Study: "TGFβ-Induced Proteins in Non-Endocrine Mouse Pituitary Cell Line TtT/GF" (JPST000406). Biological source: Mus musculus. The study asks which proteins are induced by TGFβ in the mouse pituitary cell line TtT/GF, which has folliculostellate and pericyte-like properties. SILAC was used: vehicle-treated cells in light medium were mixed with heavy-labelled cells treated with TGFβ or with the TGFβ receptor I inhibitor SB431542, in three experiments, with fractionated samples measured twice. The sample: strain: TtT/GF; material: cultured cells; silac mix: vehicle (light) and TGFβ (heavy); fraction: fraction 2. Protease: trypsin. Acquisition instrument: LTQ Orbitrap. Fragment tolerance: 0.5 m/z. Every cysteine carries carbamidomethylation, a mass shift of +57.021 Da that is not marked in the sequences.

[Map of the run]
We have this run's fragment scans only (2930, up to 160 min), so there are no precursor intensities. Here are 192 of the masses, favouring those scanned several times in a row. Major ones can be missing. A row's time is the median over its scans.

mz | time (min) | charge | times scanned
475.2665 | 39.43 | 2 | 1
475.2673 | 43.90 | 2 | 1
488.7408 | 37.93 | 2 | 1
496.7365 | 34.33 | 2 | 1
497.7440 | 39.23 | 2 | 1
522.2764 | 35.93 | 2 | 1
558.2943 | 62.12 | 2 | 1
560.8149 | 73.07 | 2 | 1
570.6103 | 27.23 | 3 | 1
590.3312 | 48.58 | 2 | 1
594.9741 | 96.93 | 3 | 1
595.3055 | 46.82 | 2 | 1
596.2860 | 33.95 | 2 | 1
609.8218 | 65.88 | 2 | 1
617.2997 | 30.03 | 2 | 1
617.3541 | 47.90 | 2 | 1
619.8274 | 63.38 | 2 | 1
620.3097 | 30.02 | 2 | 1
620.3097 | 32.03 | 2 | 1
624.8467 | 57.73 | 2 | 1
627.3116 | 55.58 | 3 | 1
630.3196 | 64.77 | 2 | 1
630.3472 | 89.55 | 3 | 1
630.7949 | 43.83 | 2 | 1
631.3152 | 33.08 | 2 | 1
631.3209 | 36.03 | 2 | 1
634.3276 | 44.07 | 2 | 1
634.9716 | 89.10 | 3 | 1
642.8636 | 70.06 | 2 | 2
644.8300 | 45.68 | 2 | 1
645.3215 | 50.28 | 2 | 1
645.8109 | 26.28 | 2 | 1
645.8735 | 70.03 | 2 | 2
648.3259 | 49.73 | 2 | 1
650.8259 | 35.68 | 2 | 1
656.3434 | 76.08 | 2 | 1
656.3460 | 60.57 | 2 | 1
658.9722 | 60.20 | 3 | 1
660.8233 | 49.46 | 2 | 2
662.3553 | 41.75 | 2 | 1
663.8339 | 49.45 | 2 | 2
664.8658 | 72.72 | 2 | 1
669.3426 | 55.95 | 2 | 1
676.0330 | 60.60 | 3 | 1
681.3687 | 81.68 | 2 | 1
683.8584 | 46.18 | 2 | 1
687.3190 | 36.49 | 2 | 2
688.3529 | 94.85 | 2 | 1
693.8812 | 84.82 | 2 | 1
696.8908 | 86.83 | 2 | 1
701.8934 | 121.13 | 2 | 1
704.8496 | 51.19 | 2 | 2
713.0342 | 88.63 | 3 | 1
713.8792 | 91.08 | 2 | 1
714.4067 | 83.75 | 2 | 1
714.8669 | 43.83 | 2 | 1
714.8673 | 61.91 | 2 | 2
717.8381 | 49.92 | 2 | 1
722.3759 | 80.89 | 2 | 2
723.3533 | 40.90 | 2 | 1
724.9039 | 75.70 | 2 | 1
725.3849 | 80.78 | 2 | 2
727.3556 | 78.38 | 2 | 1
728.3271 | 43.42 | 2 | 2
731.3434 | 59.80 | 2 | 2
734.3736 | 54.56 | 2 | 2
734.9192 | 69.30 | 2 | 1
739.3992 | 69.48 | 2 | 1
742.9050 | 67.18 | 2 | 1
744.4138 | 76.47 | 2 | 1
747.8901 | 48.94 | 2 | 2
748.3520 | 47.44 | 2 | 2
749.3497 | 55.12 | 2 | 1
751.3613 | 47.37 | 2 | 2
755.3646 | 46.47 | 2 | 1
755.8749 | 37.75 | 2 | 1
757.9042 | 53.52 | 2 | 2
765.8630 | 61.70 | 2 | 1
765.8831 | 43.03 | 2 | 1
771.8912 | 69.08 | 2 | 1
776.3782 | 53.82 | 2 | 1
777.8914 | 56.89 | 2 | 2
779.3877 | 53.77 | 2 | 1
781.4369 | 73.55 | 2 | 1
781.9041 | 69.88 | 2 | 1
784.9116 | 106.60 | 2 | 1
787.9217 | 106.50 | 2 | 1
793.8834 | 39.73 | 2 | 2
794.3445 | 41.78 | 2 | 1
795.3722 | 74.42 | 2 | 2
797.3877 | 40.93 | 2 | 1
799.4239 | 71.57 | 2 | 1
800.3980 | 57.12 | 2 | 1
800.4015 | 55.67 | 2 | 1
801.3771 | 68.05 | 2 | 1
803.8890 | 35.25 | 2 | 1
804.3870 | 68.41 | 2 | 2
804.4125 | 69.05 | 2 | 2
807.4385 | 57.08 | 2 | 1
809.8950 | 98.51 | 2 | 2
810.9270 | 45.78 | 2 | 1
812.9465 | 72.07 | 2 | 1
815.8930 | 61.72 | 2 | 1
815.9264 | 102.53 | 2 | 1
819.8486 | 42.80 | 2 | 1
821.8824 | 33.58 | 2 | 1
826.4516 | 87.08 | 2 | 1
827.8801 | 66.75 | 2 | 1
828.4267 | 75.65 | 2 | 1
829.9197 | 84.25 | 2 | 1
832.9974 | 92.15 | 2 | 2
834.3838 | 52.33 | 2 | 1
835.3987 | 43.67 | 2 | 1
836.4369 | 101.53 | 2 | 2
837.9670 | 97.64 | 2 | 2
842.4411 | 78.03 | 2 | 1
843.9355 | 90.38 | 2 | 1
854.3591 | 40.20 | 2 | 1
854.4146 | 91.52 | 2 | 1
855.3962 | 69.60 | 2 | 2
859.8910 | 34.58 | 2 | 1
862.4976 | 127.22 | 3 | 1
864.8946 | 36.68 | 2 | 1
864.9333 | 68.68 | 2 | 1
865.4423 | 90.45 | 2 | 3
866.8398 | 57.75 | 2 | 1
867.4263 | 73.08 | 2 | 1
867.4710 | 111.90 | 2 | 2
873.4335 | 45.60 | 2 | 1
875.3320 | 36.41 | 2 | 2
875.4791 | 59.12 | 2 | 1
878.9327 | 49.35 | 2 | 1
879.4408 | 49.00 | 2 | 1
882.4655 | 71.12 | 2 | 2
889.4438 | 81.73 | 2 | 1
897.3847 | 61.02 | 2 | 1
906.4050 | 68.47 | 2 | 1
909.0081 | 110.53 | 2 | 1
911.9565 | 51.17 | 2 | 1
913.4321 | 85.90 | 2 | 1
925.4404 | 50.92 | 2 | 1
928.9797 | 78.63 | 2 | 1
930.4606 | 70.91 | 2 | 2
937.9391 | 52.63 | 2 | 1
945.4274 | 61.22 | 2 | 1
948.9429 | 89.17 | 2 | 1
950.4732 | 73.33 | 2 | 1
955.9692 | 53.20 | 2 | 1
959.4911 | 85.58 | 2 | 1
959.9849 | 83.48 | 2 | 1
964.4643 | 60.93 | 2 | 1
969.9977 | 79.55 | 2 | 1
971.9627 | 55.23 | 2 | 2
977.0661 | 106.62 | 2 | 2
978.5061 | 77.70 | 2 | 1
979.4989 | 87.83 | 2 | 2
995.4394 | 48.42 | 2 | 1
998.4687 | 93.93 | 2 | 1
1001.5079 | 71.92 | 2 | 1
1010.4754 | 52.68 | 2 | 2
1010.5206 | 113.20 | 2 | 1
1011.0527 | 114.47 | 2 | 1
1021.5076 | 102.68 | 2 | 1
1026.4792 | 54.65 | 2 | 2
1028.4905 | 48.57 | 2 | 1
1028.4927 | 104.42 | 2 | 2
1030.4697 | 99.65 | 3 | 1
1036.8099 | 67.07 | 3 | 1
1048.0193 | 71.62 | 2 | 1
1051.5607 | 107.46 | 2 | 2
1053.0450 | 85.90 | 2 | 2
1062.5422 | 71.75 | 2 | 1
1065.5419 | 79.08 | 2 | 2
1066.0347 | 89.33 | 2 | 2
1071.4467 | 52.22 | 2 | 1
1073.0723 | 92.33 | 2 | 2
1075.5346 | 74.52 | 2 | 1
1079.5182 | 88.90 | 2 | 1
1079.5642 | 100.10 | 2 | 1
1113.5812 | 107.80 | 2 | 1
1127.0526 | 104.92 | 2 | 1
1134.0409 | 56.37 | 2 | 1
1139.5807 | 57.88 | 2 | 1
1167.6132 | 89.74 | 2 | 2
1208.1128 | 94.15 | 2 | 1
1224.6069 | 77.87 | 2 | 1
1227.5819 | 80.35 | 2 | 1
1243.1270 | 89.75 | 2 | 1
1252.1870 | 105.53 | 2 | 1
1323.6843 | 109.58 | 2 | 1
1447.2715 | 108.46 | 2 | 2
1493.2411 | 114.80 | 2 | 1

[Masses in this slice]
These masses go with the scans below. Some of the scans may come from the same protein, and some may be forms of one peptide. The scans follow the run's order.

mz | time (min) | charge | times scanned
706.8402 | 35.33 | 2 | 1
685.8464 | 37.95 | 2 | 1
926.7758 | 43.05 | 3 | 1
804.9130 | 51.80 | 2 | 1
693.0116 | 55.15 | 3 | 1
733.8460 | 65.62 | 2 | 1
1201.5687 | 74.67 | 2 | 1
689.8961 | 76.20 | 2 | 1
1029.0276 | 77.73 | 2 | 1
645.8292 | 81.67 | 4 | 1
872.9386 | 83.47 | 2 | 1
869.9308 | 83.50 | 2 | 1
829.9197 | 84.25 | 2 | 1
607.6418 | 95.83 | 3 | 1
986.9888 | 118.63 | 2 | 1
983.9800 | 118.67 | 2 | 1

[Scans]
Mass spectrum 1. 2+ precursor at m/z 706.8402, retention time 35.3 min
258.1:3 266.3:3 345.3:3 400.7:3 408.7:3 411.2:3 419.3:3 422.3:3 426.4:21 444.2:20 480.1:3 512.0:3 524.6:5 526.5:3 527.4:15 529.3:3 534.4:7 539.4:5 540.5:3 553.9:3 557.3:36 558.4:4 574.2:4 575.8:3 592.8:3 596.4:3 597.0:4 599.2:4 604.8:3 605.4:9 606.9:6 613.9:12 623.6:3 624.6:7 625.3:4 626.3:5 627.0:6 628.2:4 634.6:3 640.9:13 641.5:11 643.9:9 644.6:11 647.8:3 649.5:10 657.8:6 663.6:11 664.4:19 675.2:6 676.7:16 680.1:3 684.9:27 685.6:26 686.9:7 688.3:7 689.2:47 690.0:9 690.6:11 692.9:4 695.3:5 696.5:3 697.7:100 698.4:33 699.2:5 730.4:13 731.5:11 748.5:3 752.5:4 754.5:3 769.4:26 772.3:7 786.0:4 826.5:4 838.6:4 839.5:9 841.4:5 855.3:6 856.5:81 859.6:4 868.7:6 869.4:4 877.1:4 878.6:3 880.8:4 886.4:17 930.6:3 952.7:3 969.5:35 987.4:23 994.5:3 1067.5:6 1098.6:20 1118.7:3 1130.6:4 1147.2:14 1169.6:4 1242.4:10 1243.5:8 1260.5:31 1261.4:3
Sequences that fit:
- DAQELSQNTCIK[+6.0201] (confidence 99%)
From: Nucleolar RNA helicase 2 (Ddx21, Q9JIK5)
Peak identities:
y2: 266.3
y3: 426.4
b4: 444.2
y4: 527.4
a5: 529.3
b5-H2O: 539.4
b5: 557.3
b5 M+1: 558.4
y10++: 613.9
b6-H2O: 626.3
y5: 641.5
y11++: 649.5
precursor-H2O++: 697.7
y6-NH3: 752.5
b7-H2O: 754.5
y6: 769.4
b7: 772.3
y7: 856.5
b8: 886.4
y8: 969.5
b9: 987.4
y9: 1098.6
b10: 1147.2
b11-H2O: 1242.4
b11: 1260.5
b11 M+1: 1261.4

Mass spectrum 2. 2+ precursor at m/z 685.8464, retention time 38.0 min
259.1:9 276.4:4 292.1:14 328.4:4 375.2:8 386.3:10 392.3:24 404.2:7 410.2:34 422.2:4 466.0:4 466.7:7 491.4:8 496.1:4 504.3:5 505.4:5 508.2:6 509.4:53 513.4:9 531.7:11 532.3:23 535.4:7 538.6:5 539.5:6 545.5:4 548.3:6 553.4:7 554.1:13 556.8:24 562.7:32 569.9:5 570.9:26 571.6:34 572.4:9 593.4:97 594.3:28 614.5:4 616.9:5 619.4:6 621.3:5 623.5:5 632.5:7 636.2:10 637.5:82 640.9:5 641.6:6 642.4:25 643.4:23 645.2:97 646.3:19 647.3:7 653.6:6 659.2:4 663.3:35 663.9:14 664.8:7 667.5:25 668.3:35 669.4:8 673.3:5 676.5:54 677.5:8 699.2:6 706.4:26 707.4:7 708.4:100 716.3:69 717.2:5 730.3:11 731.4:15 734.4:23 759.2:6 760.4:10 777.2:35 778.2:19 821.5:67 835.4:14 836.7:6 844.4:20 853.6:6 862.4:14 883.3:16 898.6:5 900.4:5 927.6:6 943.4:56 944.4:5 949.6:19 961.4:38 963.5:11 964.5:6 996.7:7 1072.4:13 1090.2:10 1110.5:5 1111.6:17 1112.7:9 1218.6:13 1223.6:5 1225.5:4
Sequences that fit:
- EEYQLAQVEQK[+6.0201] (confidence 99%)
From: Nucleolar RNA helicase 2 (Ddx21, Q9JIK5)
Peak identities:
b2: 259.1
y3-H2O: 392.3
b3-H2O: 404.2
y3: 410.2
b3: 422.2
y4-H2O: 491.4
y4: 509.4
b4-H2O: 532.3
y9++: 556.8
y5-H2O: 619.4
y5: 637.5
b5-H2O: 645.2
b5: 663.3
precursor-H2O++: 676.5
y6: 708.4
b6-H2O: 716.3
b6: 734.4
y7: 821.5
b7-H2O: 844.4
b7: 862.4
b8-H2O: 943.4
y8: 949.6
b8: 961.4
b9-H2O: 1072.4
b10: 1218.6
y10-H2O: 1223.6

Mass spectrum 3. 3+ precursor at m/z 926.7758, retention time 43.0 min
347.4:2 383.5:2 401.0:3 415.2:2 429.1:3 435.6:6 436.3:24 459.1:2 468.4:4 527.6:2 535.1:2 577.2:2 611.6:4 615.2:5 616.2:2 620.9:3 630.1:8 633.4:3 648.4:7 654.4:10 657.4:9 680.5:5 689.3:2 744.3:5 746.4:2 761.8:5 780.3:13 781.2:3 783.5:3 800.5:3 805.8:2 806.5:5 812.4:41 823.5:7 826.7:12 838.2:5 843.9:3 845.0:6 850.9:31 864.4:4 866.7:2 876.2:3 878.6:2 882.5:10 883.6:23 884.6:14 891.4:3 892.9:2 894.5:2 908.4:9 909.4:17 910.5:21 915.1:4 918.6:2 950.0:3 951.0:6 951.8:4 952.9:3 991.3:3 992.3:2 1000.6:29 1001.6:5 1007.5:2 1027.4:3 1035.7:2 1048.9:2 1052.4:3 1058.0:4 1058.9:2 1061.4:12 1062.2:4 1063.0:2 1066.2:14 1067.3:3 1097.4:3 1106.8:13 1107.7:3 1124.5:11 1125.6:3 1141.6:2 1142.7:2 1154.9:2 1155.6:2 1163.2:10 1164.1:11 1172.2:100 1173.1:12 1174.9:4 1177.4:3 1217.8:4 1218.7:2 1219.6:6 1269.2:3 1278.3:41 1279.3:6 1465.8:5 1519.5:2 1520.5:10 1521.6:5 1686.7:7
Sequences that fit:
- IDDPTDSK[+6.0201]PEDWDK[+6.0201]PEHIPDPDAK[+6.0201] (confidence 99%)
From: Calreticulin (Calr, P14211)
Peak identities:
y4: 436.3
y11++: 630.1
y6: 648.4
b6: 657.4
b7: 744.3
y13++ or y20+++: 780.3
y21+++: 812.4
y14++: 838.2
y22+++: 850.9
b8: 878.6
y16++: 951.0
b17-H2O++: 1000.6
y9: 1027.4
y18++: 1061.4
b18++: 1066.2
y10: 1124.5
y10 M+1: 1125.6
b20-H2O++: 1163.2
b20++: 1172.2
b11: 1219.6
b22++: 1278.3
b13: 1520.5
b13 M+1: 1521.6

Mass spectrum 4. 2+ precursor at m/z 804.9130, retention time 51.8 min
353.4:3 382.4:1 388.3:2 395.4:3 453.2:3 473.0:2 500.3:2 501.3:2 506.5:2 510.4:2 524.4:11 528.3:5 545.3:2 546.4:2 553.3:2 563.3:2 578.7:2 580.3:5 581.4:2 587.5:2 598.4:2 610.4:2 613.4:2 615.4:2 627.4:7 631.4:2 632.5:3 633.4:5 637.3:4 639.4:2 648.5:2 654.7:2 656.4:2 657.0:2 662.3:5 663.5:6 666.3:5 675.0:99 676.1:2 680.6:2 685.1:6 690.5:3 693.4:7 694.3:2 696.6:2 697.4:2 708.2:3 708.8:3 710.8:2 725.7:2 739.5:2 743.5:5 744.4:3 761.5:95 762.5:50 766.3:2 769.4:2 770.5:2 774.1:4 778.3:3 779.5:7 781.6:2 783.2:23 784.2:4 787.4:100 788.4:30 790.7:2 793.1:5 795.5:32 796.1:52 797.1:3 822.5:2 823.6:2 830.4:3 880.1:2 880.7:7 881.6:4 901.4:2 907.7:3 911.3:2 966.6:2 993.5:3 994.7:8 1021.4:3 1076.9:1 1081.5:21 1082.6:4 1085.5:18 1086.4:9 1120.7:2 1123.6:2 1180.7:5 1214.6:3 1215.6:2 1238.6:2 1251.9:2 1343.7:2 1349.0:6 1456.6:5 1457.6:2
Sequences that fit:
- MEPAVSSQAAIEELK[+6.0201] (confidence 99%)
From: SH3 domain-containing kinase-binding protein 1 (Sh3kbp1, Q8R550)
Peak identities:
y3: 395.4
a5: 500.3
y4: 524.4
b5: 528.3
y5: 637.3
y13++: 675.0
y6-H2O: 690.5
y7: 779.5
precursor-H2O++: 796.1
b8: 830.4
b9: 901.4
y9: 994.7
y10: 1081.5
y10 M+1: 1082.6
b11: 1085.5
b11 M+1: 1086.4
y11: 1180.7
b12: 1214.6
b12 M+1: 1215.6
b14: 1456.6
b14 M+1: 1457.6

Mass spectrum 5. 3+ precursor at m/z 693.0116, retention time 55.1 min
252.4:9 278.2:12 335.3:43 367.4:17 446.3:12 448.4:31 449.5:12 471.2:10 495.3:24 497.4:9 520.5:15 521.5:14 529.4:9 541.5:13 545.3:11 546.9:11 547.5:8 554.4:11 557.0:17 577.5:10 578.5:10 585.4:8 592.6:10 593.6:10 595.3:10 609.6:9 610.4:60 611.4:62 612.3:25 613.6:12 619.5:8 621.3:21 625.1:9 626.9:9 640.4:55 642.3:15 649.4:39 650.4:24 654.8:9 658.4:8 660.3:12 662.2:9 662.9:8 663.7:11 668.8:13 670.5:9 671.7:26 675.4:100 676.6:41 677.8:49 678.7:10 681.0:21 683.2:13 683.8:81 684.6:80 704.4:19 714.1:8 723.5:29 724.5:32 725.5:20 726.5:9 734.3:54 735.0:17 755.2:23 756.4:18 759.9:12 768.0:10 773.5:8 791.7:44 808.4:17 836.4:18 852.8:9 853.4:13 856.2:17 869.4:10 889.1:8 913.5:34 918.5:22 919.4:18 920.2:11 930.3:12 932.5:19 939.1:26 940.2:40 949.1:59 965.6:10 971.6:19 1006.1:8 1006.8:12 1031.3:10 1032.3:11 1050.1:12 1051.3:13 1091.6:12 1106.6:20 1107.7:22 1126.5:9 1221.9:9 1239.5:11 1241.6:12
Sequences that fit:
- R[+6.0201]AEDGSVIDYELIDQDAR[+6.0201] (confidence 99%)
From: Annexin A2 (Anxa2, P07356)
Peak identities:
a3: 335.3
y3: 367.4
y4: 495.3
b10++: 557.0
y5: 610.4
b11++: 621.3
b12++: 677.8
b7-NH3: 704.4
y6: 723.5
b13++: 734.3
b14++ or y14-H2O++: 791.7
y7: 836.4
b15++: 856.2
b16++: 913.5
b17++: 949.1
y8: 965.6
b11: 1241.6

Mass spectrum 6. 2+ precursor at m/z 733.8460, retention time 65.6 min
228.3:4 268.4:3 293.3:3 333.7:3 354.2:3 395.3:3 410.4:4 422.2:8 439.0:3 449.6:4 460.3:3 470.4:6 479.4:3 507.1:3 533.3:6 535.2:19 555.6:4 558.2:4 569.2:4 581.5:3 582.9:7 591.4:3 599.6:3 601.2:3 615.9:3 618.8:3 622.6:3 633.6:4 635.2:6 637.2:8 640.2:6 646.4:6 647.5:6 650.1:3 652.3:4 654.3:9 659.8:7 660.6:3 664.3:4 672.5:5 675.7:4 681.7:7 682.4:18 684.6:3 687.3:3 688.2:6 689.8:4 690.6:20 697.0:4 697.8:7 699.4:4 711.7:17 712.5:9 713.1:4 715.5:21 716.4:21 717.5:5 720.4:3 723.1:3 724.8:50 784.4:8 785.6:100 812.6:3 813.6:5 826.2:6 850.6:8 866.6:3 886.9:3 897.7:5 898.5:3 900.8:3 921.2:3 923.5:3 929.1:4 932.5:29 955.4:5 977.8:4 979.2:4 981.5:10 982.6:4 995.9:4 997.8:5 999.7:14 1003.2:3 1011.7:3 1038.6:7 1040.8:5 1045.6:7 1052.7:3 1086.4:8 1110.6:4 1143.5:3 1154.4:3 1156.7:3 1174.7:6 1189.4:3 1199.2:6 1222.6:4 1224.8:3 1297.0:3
Sequences that fit:
- YEELFPAFSDSR[+6.0201] (confidence 99%)
From: Alpha-soluble NSF attachment protein (Napa, Q9DB05)
Peak identities:
b2: 293.3
b3: 422.2
y4: 470.4
b4: 535.2
a5: 654.3
b5-H2O: 664.3
b5: 682.4
precursor-H2O++: 724.8
y7: 785.6
b7: 850.6
y8: 932.5
y9: 1045.6
y10: 1174.7

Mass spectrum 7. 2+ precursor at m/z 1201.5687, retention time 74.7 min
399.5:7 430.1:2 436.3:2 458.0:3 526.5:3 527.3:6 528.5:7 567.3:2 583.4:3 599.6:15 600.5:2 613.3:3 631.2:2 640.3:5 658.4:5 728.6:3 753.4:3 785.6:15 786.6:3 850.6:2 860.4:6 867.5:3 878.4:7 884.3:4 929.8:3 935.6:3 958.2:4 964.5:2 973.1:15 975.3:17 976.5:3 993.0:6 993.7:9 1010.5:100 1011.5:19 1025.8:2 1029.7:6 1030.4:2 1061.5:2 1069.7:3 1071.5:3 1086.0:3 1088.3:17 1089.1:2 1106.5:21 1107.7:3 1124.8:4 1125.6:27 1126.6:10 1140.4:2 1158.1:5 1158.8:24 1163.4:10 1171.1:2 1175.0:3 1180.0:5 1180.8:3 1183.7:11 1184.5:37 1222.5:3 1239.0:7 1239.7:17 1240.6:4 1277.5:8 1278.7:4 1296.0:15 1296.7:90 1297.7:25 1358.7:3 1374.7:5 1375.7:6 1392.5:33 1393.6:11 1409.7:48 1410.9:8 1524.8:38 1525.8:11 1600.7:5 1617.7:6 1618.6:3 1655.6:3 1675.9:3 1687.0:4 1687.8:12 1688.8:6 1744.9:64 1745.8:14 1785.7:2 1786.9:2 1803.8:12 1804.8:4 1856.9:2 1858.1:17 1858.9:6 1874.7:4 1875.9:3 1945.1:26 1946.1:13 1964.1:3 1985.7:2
Sequences that fit:
- ACLISLGYDIGNDPQGEAEFAR[+6.0201] (confidence 99%)
From: Alpha-actinin-1 (Actn1, Q7TPR4)
Peak identities:
y3: 399.5
b5-H2O: 527.3
y4: 528.5
y5: 599.6
y5 M+1: 600.5
b6: 658.4
y6: 728.6
y7: 785.6
y7 M+1: 786.6
a8: 850.6
b8-H2O: 860.4
b8: 878.4
y17++: 929.8
y18++: 973.1
b9-H2O: 975.3
b9-H2O M+1: 976.5
b9: 993.7
y9: 1010.5
y9 M+1: 1011.5
y19++: 1029.7
b10: 1106.5
y10: 1125.6
y10 M+1: 1126.6
b11: 1163.4
y11: 1239.7
y11 M+1: 1240.6
b12: 1277.5
y12: 1296.7
y12 M+1: 1297.7
b13-H2O: 1374.7
b13-NH3: 1375.7
b13: 1392.5
b13 M+1: 1393.6
y13: 1409.7
y13 M+1: 1410.9
y14: 1524.8
y14 M+1: 1525.8
b15-NH3: 1600.7
b15: 1617.7
b15 M+1: 1618.6
y15: 1687.8
y15 M+1: 1688.8
y16: 1744.9
y16 M+1: 1745.8
b17-H2O: 1785.7
b17: 1803.8
b17 M+1: 1804.8
b18-H2O: 1856.9
y17: 1858.1
y17 M+1: 1858.9
b18: 1874.7
b18 M+1: 1875.9
y18: 1945.1
y18 M+1: 1946.1

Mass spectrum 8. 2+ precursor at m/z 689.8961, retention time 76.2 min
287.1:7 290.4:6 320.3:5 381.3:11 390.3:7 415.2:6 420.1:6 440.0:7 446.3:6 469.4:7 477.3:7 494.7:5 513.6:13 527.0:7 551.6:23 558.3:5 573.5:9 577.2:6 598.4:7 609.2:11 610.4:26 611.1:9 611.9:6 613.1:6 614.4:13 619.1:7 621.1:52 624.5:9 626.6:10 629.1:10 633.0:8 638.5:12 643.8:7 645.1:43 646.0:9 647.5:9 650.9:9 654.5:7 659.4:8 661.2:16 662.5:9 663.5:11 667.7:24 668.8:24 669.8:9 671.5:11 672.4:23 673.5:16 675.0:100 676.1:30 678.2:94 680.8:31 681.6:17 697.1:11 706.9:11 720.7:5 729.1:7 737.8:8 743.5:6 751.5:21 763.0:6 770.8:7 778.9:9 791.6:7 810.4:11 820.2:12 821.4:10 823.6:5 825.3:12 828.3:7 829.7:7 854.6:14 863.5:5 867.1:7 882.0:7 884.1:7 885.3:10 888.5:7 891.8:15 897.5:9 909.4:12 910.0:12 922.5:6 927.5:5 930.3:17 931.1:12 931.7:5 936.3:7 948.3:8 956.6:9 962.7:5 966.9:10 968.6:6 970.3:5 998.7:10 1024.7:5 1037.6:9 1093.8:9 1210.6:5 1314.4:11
Sequences that fit:
- IDLAGSALSGILDK[+6.0201] (confidence 99%)
From: SH3 domain-containing kinase-binding protein 1 (Sh3kbp1, Q8R550)
Peak identities:
y3: 381.3
y4: 494.7
y5: 551.6
b7-H2O: 610.4
y6: 638.5
precursor-H2O++: 680.8
y7: 751.5
y10: 966.9
b11: 998.7
y11: 1037.6
b12-H2O: 1093.8

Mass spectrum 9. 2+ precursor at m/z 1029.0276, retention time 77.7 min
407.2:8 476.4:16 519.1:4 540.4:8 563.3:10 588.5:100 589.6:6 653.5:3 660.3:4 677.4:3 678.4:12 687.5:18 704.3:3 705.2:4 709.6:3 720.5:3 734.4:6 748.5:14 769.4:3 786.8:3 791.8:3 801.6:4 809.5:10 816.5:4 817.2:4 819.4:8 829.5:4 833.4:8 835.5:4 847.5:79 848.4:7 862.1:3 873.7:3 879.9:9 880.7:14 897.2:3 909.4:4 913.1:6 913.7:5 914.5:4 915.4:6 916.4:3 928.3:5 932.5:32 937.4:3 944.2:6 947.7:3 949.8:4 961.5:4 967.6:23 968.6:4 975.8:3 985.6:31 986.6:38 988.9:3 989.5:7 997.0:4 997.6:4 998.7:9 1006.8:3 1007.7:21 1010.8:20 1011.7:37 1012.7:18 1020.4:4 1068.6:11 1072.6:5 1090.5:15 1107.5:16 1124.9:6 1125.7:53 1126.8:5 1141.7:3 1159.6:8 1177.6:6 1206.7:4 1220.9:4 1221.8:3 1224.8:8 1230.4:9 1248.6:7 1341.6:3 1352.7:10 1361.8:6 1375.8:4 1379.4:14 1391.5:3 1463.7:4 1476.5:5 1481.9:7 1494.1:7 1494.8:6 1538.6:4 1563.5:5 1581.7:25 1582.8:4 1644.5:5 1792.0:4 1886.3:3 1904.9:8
Sequences that fit:
- AIDIYEQVGTSAMDSPLLK[+6.0201] (confidence 99%)
From: Alpha-soluble NSF attachment protein (Napa, Q9DB05)
Peak identities:
y4: 476.4
y5: 563.3
y6-H2O: 660.3
a6: 677.4
y6: 678.4
b6: 705.2
y7: 809.5
b7-NH3: 816.5
b7: 833.4
y16++: 879.9
b8-NH3: 915.4
b8-NH3 M+1: 916.4
b8: 932.5
a9: 961.5
y9: 967.6
y9 M+1: 968.6
b9: 989.5
y10: 1068.6
b10-H2O: 1072.6
b10: 1090.5
y11-H2O: 1107.5
y11: 1125.7
y11 M+1: 1126.8
b11-H2O: 1159.6
b11: 1177.6
y12-H2O: 1206.7
b12: 1248.6
y13: 1352.7
y14-H2O: 1463.7
y14: 1481.9
b14: 1494.8
b15: 1581.7
b15 M+1: 1582.8
b17: 1792.0
b18: 1904.9

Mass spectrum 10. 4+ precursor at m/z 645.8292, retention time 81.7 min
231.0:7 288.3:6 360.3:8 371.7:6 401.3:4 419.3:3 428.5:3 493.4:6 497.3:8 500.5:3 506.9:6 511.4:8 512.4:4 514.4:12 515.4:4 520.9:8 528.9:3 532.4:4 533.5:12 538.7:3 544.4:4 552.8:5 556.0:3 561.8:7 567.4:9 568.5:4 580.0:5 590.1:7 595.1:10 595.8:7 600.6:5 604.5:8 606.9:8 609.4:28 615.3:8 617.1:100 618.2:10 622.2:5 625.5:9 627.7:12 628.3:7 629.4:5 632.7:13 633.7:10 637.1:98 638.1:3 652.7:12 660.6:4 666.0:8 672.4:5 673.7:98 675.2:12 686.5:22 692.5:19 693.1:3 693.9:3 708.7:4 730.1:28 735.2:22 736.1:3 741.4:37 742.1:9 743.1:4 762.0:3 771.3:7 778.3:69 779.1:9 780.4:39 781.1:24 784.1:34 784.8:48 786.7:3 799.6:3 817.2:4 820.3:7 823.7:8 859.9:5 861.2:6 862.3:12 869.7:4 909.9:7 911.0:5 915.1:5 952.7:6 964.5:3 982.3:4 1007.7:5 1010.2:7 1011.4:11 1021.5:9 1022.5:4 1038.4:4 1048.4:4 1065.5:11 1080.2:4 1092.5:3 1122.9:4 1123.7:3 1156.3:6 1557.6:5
Sequences that fit:
- DDEFTHLYTLIVR[+6.0201]PDNTYEVK[+6.0201] (confidence 99%)
From: Calreticulin (Calr, P14211)
Peak identities:
b2: 231.0
b3: 360.3
y4: 544.4
y9++: 567.4
y15-H2O+++: 606.9
b10-H2O++: 609.4
y10++: 617.1
y5-NH3: 628.3
y11++: 673.7
b11++: 675.2
y17+++: 692.5
y12++: 730.1
y18-H2O+++: 735.2
y18+++: 741.4
y19-H2O+++: 778.3
y13++: 780.4
y19+++: 784.1
y14++: 862.3
b8: 1021.5
b8 M+1: 1022.5

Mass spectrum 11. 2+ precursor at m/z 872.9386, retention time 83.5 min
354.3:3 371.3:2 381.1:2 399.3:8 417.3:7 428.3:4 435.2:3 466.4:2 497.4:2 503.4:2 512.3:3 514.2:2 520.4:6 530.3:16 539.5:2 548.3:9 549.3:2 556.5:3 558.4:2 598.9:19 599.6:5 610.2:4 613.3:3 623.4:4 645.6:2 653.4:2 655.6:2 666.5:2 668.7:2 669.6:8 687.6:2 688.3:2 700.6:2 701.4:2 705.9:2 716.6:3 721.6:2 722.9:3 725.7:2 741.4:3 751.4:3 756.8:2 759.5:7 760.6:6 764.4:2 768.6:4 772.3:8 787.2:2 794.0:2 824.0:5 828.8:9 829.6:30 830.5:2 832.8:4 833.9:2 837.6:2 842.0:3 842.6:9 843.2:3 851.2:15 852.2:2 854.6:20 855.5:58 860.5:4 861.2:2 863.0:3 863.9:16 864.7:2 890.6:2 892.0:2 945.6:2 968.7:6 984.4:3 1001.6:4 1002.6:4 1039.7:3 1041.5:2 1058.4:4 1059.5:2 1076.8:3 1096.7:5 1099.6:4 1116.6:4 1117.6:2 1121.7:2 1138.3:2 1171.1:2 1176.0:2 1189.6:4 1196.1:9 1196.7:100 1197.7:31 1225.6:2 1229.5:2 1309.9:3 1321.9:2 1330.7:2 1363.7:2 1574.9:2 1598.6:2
Sequences that fit:
- EFNEEGALSVLQQFK[+6.0201] (confidence 90%)
From: Heterogeneous nuclear ribonucleoprotein Q (Hnrnpr, Q8VHM5)
Peak identities:
y3: 428.3
y4: 556.5
b6-H2O: 688.3
b7-H2O: 759.5
y6: 768.6
y7-H2O: 837.6
y7: 855.5
precursor-H2O++: 863.9
b8: 890.6
y8: 968.7
y9: 1039.7
y10: 1096.7
b11: 1189.6
b14-H2O: 1574.9

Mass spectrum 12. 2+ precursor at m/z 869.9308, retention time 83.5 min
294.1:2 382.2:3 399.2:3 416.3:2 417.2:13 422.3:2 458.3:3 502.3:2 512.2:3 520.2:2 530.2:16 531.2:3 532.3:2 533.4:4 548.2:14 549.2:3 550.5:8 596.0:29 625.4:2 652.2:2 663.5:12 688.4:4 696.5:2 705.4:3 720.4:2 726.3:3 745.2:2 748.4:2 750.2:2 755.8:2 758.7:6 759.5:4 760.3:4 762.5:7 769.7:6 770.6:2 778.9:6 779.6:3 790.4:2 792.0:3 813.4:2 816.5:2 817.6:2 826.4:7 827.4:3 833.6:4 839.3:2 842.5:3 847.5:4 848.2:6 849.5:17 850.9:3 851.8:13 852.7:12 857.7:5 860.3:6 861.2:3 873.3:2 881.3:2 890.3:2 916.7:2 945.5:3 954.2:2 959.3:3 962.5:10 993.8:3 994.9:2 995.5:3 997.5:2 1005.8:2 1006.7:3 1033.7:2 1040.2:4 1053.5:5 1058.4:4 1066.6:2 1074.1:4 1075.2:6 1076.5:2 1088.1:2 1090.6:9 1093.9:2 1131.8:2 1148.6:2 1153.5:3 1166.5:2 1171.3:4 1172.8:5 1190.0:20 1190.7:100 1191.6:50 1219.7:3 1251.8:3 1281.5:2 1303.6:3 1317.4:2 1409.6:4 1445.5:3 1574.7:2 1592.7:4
Against scan 11, the neutral mass is about 6.02 Da lighter. The peaks in common include that scan's b8. Moved by the same mass: that scan's y3 to 422.3, y4 to 550.5, y6 to 762.5, y7 to 849.5, y8 to 962.5.
Sequences that fit:
- EFNEEGALSVLQQFK (confidence 99%)
From: Heterogeneous nuclear ribonucleoprotein Q (Hnrnpr, Q8VHM5)
Peak identities:
y3: 422.3
b4: 520.2
y4-NH3: 533.4
y4: 550.5
y5: 663.5
b6-H2O: 688.4
b7-NH3: 760.3
y6: 762.5
y7: 849.5
b8: 890.3
b9-H2O: 959.3
y8: 962.5
y9: 1033.7
b10: 1076.5
y10: 1090.6
y11: 1219.7

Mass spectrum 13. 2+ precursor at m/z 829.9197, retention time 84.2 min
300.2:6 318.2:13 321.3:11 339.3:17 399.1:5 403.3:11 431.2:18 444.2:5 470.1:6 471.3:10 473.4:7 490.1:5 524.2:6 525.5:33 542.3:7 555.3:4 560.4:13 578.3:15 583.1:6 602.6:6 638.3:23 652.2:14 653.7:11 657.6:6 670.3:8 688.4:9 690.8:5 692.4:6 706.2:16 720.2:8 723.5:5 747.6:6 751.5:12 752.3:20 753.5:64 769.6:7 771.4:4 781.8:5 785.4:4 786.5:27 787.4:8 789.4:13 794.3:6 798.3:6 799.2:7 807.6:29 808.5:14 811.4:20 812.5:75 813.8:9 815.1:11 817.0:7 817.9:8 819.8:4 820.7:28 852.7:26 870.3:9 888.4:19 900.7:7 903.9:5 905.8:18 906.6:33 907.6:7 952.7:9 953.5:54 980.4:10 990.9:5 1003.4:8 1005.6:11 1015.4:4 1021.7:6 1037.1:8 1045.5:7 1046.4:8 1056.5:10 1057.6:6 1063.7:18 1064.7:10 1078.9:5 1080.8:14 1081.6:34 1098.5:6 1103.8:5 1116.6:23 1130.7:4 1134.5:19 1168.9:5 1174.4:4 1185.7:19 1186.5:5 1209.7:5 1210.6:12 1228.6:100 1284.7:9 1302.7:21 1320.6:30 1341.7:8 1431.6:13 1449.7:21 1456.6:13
Sequences that fit:
- TTDIFQTVDLWEGK[+6.0201] (confidence 99%)
From: Transgelin-2 (Tagln2, Q9WVA4) (or a close relative)
Peak identities:
b3-H2O: 300.2
b3: 318.2
y3-H2O: 321.3
y3: 339.3
a4: 403.3
b4: 431.2
y4: 525.5
b5-H2O: 560.4
b5: 578.3
y5: 638.3
b6-H2O: 688.4
b6: 706.2
y6: 753.5
b7-H2O: 789.4
b7: 807.6
b7 M+1: 808.5
y7: 852.7
b8-H2O: 888.4
b8: 906.6
b8 M+1: 907.6
y8: 953.5
b9-H2O: 1003.4
b9: 1021.7
y9: 1081.6
b10-H2O: 1116.6
b10: 1134.5
y10-H2O: 1210.6
y10: 1228.6
b11-H2O: 1302.7
b11: 1320.6
y11: 1341.7
b12-H2O: 1431.6
b12: 1449.7
y12: 1456.6

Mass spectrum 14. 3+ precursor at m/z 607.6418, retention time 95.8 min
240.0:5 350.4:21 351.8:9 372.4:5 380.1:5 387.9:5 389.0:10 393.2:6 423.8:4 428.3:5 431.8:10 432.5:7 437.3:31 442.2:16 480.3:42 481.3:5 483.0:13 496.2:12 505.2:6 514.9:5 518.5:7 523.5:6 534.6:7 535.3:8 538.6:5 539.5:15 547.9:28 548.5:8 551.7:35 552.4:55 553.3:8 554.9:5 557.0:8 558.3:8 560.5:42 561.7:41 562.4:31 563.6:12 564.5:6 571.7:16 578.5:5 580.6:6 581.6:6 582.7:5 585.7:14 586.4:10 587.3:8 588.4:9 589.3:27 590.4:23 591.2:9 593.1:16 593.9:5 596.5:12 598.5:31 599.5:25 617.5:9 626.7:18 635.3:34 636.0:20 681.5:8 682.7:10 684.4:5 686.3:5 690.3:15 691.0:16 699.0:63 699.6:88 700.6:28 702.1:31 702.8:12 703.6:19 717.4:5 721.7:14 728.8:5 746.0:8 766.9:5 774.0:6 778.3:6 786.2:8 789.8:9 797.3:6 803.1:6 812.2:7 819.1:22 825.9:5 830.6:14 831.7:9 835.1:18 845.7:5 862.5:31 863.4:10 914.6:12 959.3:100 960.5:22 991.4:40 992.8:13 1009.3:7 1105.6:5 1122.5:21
Sequences that fit:
- ALEQFLQEYFDGNLK[+6.0201] (confidence 99%)
From: Protein disulfide-isomerase A3 (Pdia3, P27773)
Peak identities:
y6++: 350.4
y7++: 431.8
y4: 437.3
b4: 442.2
b8++: 480.3
y8++: 496.2
y5-NH3: 535.3
y5: 552.4
y5 M+1: 553.3
y9++: 560.5
b5: 589.3
b10++: 635.3
y11++: 690.3
y6: 699.6
y6 M+1: 700.6
b6: 702.1
b13++: 778.3
y13++: 819.1
b14++: 835.1
y7: 862.5
y7 M+1: 863.4
b8: 959.3
b8 M+1: 960.5
y8: 991.4
b9: 1122.5

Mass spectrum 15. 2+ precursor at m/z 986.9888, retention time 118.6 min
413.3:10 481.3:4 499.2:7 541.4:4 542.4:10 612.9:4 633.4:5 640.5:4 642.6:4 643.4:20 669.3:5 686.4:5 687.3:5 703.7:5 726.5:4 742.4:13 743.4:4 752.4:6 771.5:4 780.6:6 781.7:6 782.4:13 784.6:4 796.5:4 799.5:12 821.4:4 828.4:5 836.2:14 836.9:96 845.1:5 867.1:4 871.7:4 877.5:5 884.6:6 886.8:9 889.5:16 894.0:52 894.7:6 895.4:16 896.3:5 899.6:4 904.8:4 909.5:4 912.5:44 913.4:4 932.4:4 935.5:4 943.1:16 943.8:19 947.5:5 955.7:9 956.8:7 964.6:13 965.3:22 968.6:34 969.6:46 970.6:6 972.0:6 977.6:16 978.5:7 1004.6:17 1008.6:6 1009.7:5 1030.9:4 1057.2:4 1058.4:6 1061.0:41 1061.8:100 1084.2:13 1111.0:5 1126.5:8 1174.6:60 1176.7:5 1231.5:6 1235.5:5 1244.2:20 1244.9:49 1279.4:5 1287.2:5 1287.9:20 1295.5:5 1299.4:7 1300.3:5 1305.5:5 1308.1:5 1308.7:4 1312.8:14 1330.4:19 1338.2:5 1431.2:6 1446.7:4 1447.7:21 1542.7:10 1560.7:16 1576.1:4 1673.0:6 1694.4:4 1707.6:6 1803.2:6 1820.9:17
Sequences that fit:
- ADNPQCLLGDFVTEFLK[+6.0201] (confidence 99%)
From: Rab3 GTPase-activating protein catalytic subunit (Rab3gap1, Q80UJ7)
Peak identities:
y3: 413.3
y4: 542.4
y5: 643.4
b6-NH3: 669.3
b6: 686.4
y6: 742.4
y6 M+1: 743.4
a7: 771.5
b7-NH3: 782.4
b7: 799.5
y14++: 836.9
y7: 889.5
y15++: 894.0
b8-NH3: 895.4
b8-NH3 M+1: 896.3
b8: 912.5
b8 M+1: 913.4
b9: 969.6
b9 M+1: 970.6
y8: 1004.6
y9: 1061.8
y10: 1174.6
b11: 1231.5
y11: 1287.9
b12-H2O: 1312.8
b12: 1330.4
y12: 1447.7
b14-H2O: 1542.7
b14: 1560.7
y14: 1673.0
b16: 1820.9

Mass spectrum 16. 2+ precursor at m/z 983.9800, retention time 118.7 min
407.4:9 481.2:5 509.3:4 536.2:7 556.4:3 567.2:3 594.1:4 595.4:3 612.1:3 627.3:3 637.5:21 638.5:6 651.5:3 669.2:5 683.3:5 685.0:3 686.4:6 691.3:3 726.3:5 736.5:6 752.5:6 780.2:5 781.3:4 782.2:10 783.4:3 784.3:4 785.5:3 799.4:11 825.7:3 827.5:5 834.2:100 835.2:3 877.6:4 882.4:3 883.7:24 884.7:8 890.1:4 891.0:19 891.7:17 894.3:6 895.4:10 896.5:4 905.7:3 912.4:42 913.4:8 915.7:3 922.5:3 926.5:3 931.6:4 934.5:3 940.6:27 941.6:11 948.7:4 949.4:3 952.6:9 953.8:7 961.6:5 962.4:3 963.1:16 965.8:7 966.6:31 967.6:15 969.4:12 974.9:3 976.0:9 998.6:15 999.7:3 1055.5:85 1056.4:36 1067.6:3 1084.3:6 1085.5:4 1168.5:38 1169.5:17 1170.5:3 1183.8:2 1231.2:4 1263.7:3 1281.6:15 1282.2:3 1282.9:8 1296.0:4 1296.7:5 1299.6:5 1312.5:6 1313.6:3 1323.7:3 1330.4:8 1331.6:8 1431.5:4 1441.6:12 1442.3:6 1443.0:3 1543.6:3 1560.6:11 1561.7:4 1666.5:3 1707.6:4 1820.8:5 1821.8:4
Relative to scan 15, the neutral mass is about 6.02 Da lighter. The peaks in common include that scan's b6, b7, b8, b9, b14 and b16. Moved by the same mass: scan 15's y3 to 407.4, y4 to 536.2, y5 to 637.5, y6 to 736.5, y7 to 883.7.
Sequences that fit:
- ADNPQCLLGDFVTEFLK (confidence 99%)
From: Rab3 GTPase-activating protein catalytic subunit (Rab3gap1, Q80UJ7)
Peak identities:
y3: 407.4
y4: 536.2
y5: 637.5
y5 M+1: 638.5
b6-NH3: 669.2
b6: 686.4
y6: 736.5
b7-NH3: 782.2
b7-NH3 M+1: 783.4
b7: 799.4
y14++: 834.2
y7: 883.7
y7 M+1: 884.7
y15++: 891.0
b8-H2O: 894.3
b8-NH3: 895.4
b8-NH3 M+1: 896.5
b8: 912.4
b8 M+1: 913.4
b9-NH3: 952.6
b9: 969.4
y8: 998.6
y8 M+1: 999.7
y9: 1055.5
y9 M+1: 1056.4
b10: 1084.3
y10: 1168.5
y10 M+1: 1169.5
y11-H2O: 1263.7
y11: 1281.6
b12-H2O: 1312.5
y12: 1441.6
b14-NH3: 1543.6
b14: 1560.6
b14 M+1: 1561.7
b16: 1820.8
b16 M+1: 1821.8

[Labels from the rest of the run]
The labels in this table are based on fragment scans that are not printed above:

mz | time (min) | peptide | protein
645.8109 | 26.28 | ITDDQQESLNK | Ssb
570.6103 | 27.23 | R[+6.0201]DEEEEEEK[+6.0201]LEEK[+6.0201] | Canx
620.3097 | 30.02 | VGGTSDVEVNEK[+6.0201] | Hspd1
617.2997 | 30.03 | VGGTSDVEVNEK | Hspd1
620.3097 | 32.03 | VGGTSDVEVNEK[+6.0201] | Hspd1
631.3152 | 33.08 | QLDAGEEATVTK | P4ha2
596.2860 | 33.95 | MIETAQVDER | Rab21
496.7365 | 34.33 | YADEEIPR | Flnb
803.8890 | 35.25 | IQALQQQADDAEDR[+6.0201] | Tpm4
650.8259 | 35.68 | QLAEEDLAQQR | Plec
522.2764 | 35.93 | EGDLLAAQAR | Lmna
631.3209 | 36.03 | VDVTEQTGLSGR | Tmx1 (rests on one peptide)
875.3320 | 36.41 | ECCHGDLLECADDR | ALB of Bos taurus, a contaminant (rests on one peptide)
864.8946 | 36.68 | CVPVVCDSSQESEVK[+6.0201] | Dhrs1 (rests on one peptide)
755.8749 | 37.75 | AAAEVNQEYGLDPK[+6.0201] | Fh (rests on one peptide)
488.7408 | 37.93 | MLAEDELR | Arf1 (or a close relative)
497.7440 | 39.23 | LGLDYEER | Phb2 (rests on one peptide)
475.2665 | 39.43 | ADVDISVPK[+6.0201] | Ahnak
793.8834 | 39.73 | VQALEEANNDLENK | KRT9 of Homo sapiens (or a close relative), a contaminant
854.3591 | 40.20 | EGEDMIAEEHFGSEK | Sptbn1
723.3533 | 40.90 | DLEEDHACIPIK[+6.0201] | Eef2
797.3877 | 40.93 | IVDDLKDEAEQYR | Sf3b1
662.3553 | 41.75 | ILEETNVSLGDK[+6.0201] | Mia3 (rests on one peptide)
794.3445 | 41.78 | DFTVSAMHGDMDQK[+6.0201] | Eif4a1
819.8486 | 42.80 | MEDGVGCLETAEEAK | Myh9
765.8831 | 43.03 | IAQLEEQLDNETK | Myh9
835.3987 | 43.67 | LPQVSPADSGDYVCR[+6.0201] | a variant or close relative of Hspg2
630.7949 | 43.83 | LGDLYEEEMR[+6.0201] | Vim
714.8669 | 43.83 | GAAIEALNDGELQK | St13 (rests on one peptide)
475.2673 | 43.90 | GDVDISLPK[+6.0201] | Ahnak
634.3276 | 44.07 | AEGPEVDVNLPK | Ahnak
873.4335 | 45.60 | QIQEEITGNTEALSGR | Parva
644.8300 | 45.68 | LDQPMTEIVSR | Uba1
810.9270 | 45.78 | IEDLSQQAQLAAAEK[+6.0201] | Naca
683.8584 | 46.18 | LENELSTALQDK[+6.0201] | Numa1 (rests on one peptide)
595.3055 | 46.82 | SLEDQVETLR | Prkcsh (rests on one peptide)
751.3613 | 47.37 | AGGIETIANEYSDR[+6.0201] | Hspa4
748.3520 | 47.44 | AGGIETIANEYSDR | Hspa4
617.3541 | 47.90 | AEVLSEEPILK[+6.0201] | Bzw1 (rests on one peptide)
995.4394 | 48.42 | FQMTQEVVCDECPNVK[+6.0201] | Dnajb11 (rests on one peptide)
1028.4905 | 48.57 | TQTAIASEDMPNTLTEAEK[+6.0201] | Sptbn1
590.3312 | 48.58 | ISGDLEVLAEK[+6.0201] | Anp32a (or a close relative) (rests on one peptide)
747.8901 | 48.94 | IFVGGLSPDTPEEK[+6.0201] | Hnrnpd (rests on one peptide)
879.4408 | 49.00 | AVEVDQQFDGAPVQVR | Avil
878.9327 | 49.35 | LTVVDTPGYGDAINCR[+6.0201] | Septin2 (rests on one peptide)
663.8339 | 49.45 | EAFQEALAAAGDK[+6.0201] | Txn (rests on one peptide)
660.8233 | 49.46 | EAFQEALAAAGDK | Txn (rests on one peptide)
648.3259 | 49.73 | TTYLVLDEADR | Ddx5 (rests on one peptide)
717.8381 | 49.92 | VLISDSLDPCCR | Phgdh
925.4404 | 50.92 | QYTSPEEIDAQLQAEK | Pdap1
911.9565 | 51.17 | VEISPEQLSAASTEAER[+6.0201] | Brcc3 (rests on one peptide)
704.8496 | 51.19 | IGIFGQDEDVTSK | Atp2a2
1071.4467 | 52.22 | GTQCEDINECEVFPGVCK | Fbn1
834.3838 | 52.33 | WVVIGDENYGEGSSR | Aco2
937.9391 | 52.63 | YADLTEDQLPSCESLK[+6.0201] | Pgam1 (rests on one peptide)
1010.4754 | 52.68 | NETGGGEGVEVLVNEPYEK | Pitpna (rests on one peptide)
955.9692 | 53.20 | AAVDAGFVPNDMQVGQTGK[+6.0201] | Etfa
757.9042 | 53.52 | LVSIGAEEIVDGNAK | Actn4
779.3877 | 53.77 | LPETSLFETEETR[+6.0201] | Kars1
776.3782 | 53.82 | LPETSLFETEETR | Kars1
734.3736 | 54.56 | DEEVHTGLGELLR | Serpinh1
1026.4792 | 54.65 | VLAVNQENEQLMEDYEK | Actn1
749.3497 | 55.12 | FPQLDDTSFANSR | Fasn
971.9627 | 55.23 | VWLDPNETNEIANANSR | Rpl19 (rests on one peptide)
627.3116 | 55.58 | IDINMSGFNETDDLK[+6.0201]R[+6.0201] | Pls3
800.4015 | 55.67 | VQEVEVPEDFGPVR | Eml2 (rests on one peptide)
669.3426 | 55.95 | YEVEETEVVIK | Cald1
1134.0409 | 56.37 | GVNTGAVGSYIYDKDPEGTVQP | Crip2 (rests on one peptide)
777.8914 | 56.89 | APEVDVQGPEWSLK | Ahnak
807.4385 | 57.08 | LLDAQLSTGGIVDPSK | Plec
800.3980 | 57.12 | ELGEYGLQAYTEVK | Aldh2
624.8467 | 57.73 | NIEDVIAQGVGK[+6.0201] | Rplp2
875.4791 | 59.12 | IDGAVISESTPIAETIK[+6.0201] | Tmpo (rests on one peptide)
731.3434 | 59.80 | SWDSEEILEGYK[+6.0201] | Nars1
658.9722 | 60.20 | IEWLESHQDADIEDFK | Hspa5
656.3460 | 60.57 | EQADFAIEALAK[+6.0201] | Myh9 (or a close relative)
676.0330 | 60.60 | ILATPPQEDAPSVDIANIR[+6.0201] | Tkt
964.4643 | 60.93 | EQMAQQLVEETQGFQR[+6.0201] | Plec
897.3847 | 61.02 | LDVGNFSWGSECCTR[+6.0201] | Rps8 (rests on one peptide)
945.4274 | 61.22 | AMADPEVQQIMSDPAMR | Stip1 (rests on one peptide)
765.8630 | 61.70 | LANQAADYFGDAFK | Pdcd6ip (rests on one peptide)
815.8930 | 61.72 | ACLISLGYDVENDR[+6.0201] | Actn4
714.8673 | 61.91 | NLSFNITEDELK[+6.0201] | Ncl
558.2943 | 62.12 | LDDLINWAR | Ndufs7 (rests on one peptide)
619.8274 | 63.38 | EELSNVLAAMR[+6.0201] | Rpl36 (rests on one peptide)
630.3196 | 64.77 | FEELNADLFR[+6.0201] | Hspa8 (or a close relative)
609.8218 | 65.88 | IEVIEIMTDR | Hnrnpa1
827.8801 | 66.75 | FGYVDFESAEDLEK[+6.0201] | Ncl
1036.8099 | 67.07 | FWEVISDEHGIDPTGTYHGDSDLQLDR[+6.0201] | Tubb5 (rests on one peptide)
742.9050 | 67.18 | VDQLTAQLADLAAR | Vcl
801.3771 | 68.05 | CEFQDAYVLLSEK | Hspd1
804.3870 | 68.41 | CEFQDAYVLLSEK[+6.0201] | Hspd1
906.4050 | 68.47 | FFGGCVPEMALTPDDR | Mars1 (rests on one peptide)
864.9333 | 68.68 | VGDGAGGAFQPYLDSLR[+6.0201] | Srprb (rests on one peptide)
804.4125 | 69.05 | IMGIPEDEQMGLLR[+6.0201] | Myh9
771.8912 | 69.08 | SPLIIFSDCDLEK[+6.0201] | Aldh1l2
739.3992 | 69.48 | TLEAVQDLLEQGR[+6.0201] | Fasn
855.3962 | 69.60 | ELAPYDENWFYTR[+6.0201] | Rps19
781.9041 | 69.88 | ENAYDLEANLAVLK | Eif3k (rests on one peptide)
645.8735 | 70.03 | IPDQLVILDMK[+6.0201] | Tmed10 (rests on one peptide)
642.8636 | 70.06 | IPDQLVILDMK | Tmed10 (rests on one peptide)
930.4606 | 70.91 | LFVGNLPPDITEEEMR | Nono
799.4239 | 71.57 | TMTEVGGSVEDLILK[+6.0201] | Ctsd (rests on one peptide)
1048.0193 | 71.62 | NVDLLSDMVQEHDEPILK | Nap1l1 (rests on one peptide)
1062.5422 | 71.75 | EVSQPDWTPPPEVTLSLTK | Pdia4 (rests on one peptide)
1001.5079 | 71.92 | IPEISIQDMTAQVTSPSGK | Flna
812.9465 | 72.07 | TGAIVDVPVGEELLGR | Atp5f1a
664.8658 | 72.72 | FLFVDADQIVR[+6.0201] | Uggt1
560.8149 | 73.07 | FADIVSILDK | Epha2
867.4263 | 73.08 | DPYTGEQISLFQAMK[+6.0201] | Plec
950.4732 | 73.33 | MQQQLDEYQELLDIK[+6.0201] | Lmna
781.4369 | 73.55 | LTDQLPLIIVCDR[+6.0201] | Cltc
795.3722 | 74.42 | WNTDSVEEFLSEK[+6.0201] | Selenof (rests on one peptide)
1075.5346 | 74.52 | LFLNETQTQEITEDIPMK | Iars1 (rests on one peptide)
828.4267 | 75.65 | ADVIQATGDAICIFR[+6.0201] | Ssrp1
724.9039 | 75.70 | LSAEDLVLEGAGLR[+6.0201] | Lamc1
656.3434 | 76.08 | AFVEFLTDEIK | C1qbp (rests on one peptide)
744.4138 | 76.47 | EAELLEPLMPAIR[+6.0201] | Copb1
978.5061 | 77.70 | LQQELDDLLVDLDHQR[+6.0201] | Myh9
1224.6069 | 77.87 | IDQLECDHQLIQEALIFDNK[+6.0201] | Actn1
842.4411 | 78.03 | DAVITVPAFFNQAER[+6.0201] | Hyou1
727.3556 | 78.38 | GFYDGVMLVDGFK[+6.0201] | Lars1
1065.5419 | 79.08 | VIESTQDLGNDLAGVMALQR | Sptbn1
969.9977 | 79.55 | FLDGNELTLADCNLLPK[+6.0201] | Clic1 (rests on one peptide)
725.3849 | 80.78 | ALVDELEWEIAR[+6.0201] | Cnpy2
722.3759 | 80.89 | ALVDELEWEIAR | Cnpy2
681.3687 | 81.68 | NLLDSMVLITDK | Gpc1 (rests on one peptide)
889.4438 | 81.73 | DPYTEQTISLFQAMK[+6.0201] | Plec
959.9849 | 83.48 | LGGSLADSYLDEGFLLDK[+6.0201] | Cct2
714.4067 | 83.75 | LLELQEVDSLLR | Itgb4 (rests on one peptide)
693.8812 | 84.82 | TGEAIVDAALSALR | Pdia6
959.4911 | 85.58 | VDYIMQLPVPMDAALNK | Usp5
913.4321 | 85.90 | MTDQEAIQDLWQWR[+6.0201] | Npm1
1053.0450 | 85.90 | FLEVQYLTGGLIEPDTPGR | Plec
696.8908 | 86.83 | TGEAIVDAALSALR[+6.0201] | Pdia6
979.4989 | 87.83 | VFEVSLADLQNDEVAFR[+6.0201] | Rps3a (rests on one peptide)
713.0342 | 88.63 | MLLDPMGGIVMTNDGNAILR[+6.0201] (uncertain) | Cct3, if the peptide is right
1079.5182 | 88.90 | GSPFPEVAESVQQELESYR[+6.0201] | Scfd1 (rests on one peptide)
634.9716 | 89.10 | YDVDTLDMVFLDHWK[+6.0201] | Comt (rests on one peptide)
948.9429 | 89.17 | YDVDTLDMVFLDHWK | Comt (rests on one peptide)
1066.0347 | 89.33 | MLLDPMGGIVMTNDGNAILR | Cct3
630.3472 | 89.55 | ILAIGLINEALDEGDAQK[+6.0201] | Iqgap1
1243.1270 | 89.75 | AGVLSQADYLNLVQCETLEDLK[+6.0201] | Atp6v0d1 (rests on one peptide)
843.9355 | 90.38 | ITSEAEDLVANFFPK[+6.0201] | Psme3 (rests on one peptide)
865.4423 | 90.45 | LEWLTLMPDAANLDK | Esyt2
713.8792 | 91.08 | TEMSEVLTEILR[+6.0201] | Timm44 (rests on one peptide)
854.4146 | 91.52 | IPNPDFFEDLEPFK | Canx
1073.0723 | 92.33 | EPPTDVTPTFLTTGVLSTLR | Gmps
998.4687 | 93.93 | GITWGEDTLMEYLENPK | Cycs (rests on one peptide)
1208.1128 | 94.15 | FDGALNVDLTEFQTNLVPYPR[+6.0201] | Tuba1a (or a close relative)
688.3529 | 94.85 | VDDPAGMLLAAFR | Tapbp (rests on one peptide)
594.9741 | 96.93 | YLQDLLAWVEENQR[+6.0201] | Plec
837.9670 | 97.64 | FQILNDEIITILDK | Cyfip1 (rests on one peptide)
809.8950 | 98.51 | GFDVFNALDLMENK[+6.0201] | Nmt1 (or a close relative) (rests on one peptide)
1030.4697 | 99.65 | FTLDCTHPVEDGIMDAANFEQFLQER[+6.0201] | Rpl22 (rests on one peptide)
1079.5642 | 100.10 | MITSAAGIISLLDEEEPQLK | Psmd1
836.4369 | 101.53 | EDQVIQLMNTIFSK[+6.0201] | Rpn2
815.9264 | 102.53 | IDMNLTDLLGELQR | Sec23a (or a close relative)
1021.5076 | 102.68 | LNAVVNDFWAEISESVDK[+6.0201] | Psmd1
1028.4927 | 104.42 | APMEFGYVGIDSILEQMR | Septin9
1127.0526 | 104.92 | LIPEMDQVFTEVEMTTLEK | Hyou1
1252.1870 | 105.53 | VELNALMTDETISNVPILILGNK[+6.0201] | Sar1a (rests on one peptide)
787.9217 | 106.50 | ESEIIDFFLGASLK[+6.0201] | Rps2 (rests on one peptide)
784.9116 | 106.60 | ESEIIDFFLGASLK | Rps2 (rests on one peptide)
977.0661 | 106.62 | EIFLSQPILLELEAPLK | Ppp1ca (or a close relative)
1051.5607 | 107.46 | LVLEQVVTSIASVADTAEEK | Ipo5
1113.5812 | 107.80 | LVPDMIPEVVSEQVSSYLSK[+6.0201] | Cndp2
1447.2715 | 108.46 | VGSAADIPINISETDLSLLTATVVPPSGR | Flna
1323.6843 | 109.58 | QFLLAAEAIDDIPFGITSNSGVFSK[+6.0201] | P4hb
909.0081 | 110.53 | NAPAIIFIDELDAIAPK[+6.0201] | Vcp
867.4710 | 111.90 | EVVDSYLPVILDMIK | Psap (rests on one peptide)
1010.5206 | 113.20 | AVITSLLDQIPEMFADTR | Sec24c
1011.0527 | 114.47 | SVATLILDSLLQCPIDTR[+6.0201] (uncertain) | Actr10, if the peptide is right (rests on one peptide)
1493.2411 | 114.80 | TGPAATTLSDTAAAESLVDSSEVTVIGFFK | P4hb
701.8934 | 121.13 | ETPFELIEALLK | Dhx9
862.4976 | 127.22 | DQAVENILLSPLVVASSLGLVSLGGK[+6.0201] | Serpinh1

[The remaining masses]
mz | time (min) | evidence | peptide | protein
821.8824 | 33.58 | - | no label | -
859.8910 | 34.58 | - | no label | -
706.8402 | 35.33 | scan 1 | DAQELSQNTCIK[+6.0201] | Ddx21
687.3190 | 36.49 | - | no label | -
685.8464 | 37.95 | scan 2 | EEYQLAQVEQK[+6.0201] | Ddx21
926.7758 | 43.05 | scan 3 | IDDPTDSK[+6.0201]PEDWDK[+6.0201]PEHIPDPDAK[+6.0201] | Calr
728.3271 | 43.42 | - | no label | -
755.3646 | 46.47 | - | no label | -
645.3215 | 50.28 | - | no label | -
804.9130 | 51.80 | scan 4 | MEPAVSSQAAIEELK[+6.0201] | Sh3kbp1
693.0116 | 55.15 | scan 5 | R[+6.0201]AEDGSVIDYELIDQDAR[+6.0201] | Anxa2
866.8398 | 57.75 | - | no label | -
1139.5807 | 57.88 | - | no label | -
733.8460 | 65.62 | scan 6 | YEELFPAFSDSR[+6.0201] | Napa
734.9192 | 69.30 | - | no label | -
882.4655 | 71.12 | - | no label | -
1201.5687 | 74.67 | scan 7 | ACLISLGYDIGNDPQGEAEFAR[+6.0201] | Actn1
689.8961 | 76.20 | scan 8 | IDLAGSALSGILDK[+6.0201] | Sh3kbp1
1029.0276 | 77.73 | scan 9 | AIDIYEQVGTSAMDSPLLK[+6.0201] | Napa
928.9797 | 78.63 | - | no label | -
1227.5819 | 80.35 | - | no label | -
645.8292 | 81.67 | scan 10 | DDEFTHLYTLIVR[+6.0201]PDNTYEVK[+6.0201] | Calr
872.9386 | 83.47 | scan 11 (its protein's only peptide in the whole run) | EFNEEGALSVLQQFK[+6.0201] | Hnrnpr (rests on one peptide)
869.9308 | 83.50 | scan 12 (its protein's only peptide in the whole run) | EFNEEGALSVLQQFK | Hnrnpr (rests on one peptide)
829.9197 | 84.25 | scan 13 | TTDIFQTVDLWEGK[+6.0201] | Tagln2 (or a close relative)
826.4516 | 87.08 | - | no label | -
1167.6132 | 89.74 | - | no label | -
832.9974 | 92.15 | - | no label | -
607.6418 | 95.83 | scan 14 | ALEQFLQEYFDGNLK[+6.0201] | Pdia3
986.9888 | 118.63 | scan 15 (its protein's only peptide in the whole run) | ADNPQCLLGDFVTEFLK[+6.0201] | Rab3gap1 (rests on one peptide)
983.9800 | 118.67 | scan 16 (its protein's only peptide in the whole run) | ADNPQCLLGDFVTEFLK | Rab3gap1 (rests on one peptide)

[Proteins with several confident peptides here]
- Scans 1 and 2: 2 peptides of Nucleolar RNA helicase 2 (Ddx21, Q9JIK5). These scans cover residues 522-533 and 617-627 of its 851 residues.
- Scans 3 and 10: 2 peptides of Calreticulin (Calr, P14211). These scans cover residues 165-185 and 225-248 of its 416 residues.
- Scans 4 and 8: 2 peptides of SH3 domain-containing kinase-binding protein 1 (Sh3kbp1, Q8R550). These scans cover residues 483-496 and 643-657 of its 709 residues.
- Scans 6 and 9: 2 peptides of Alpha-soluble NSF attachment protein (Napa, Q9DB05). These scans cover residues 181-199 and 228-239 of its 295 residues.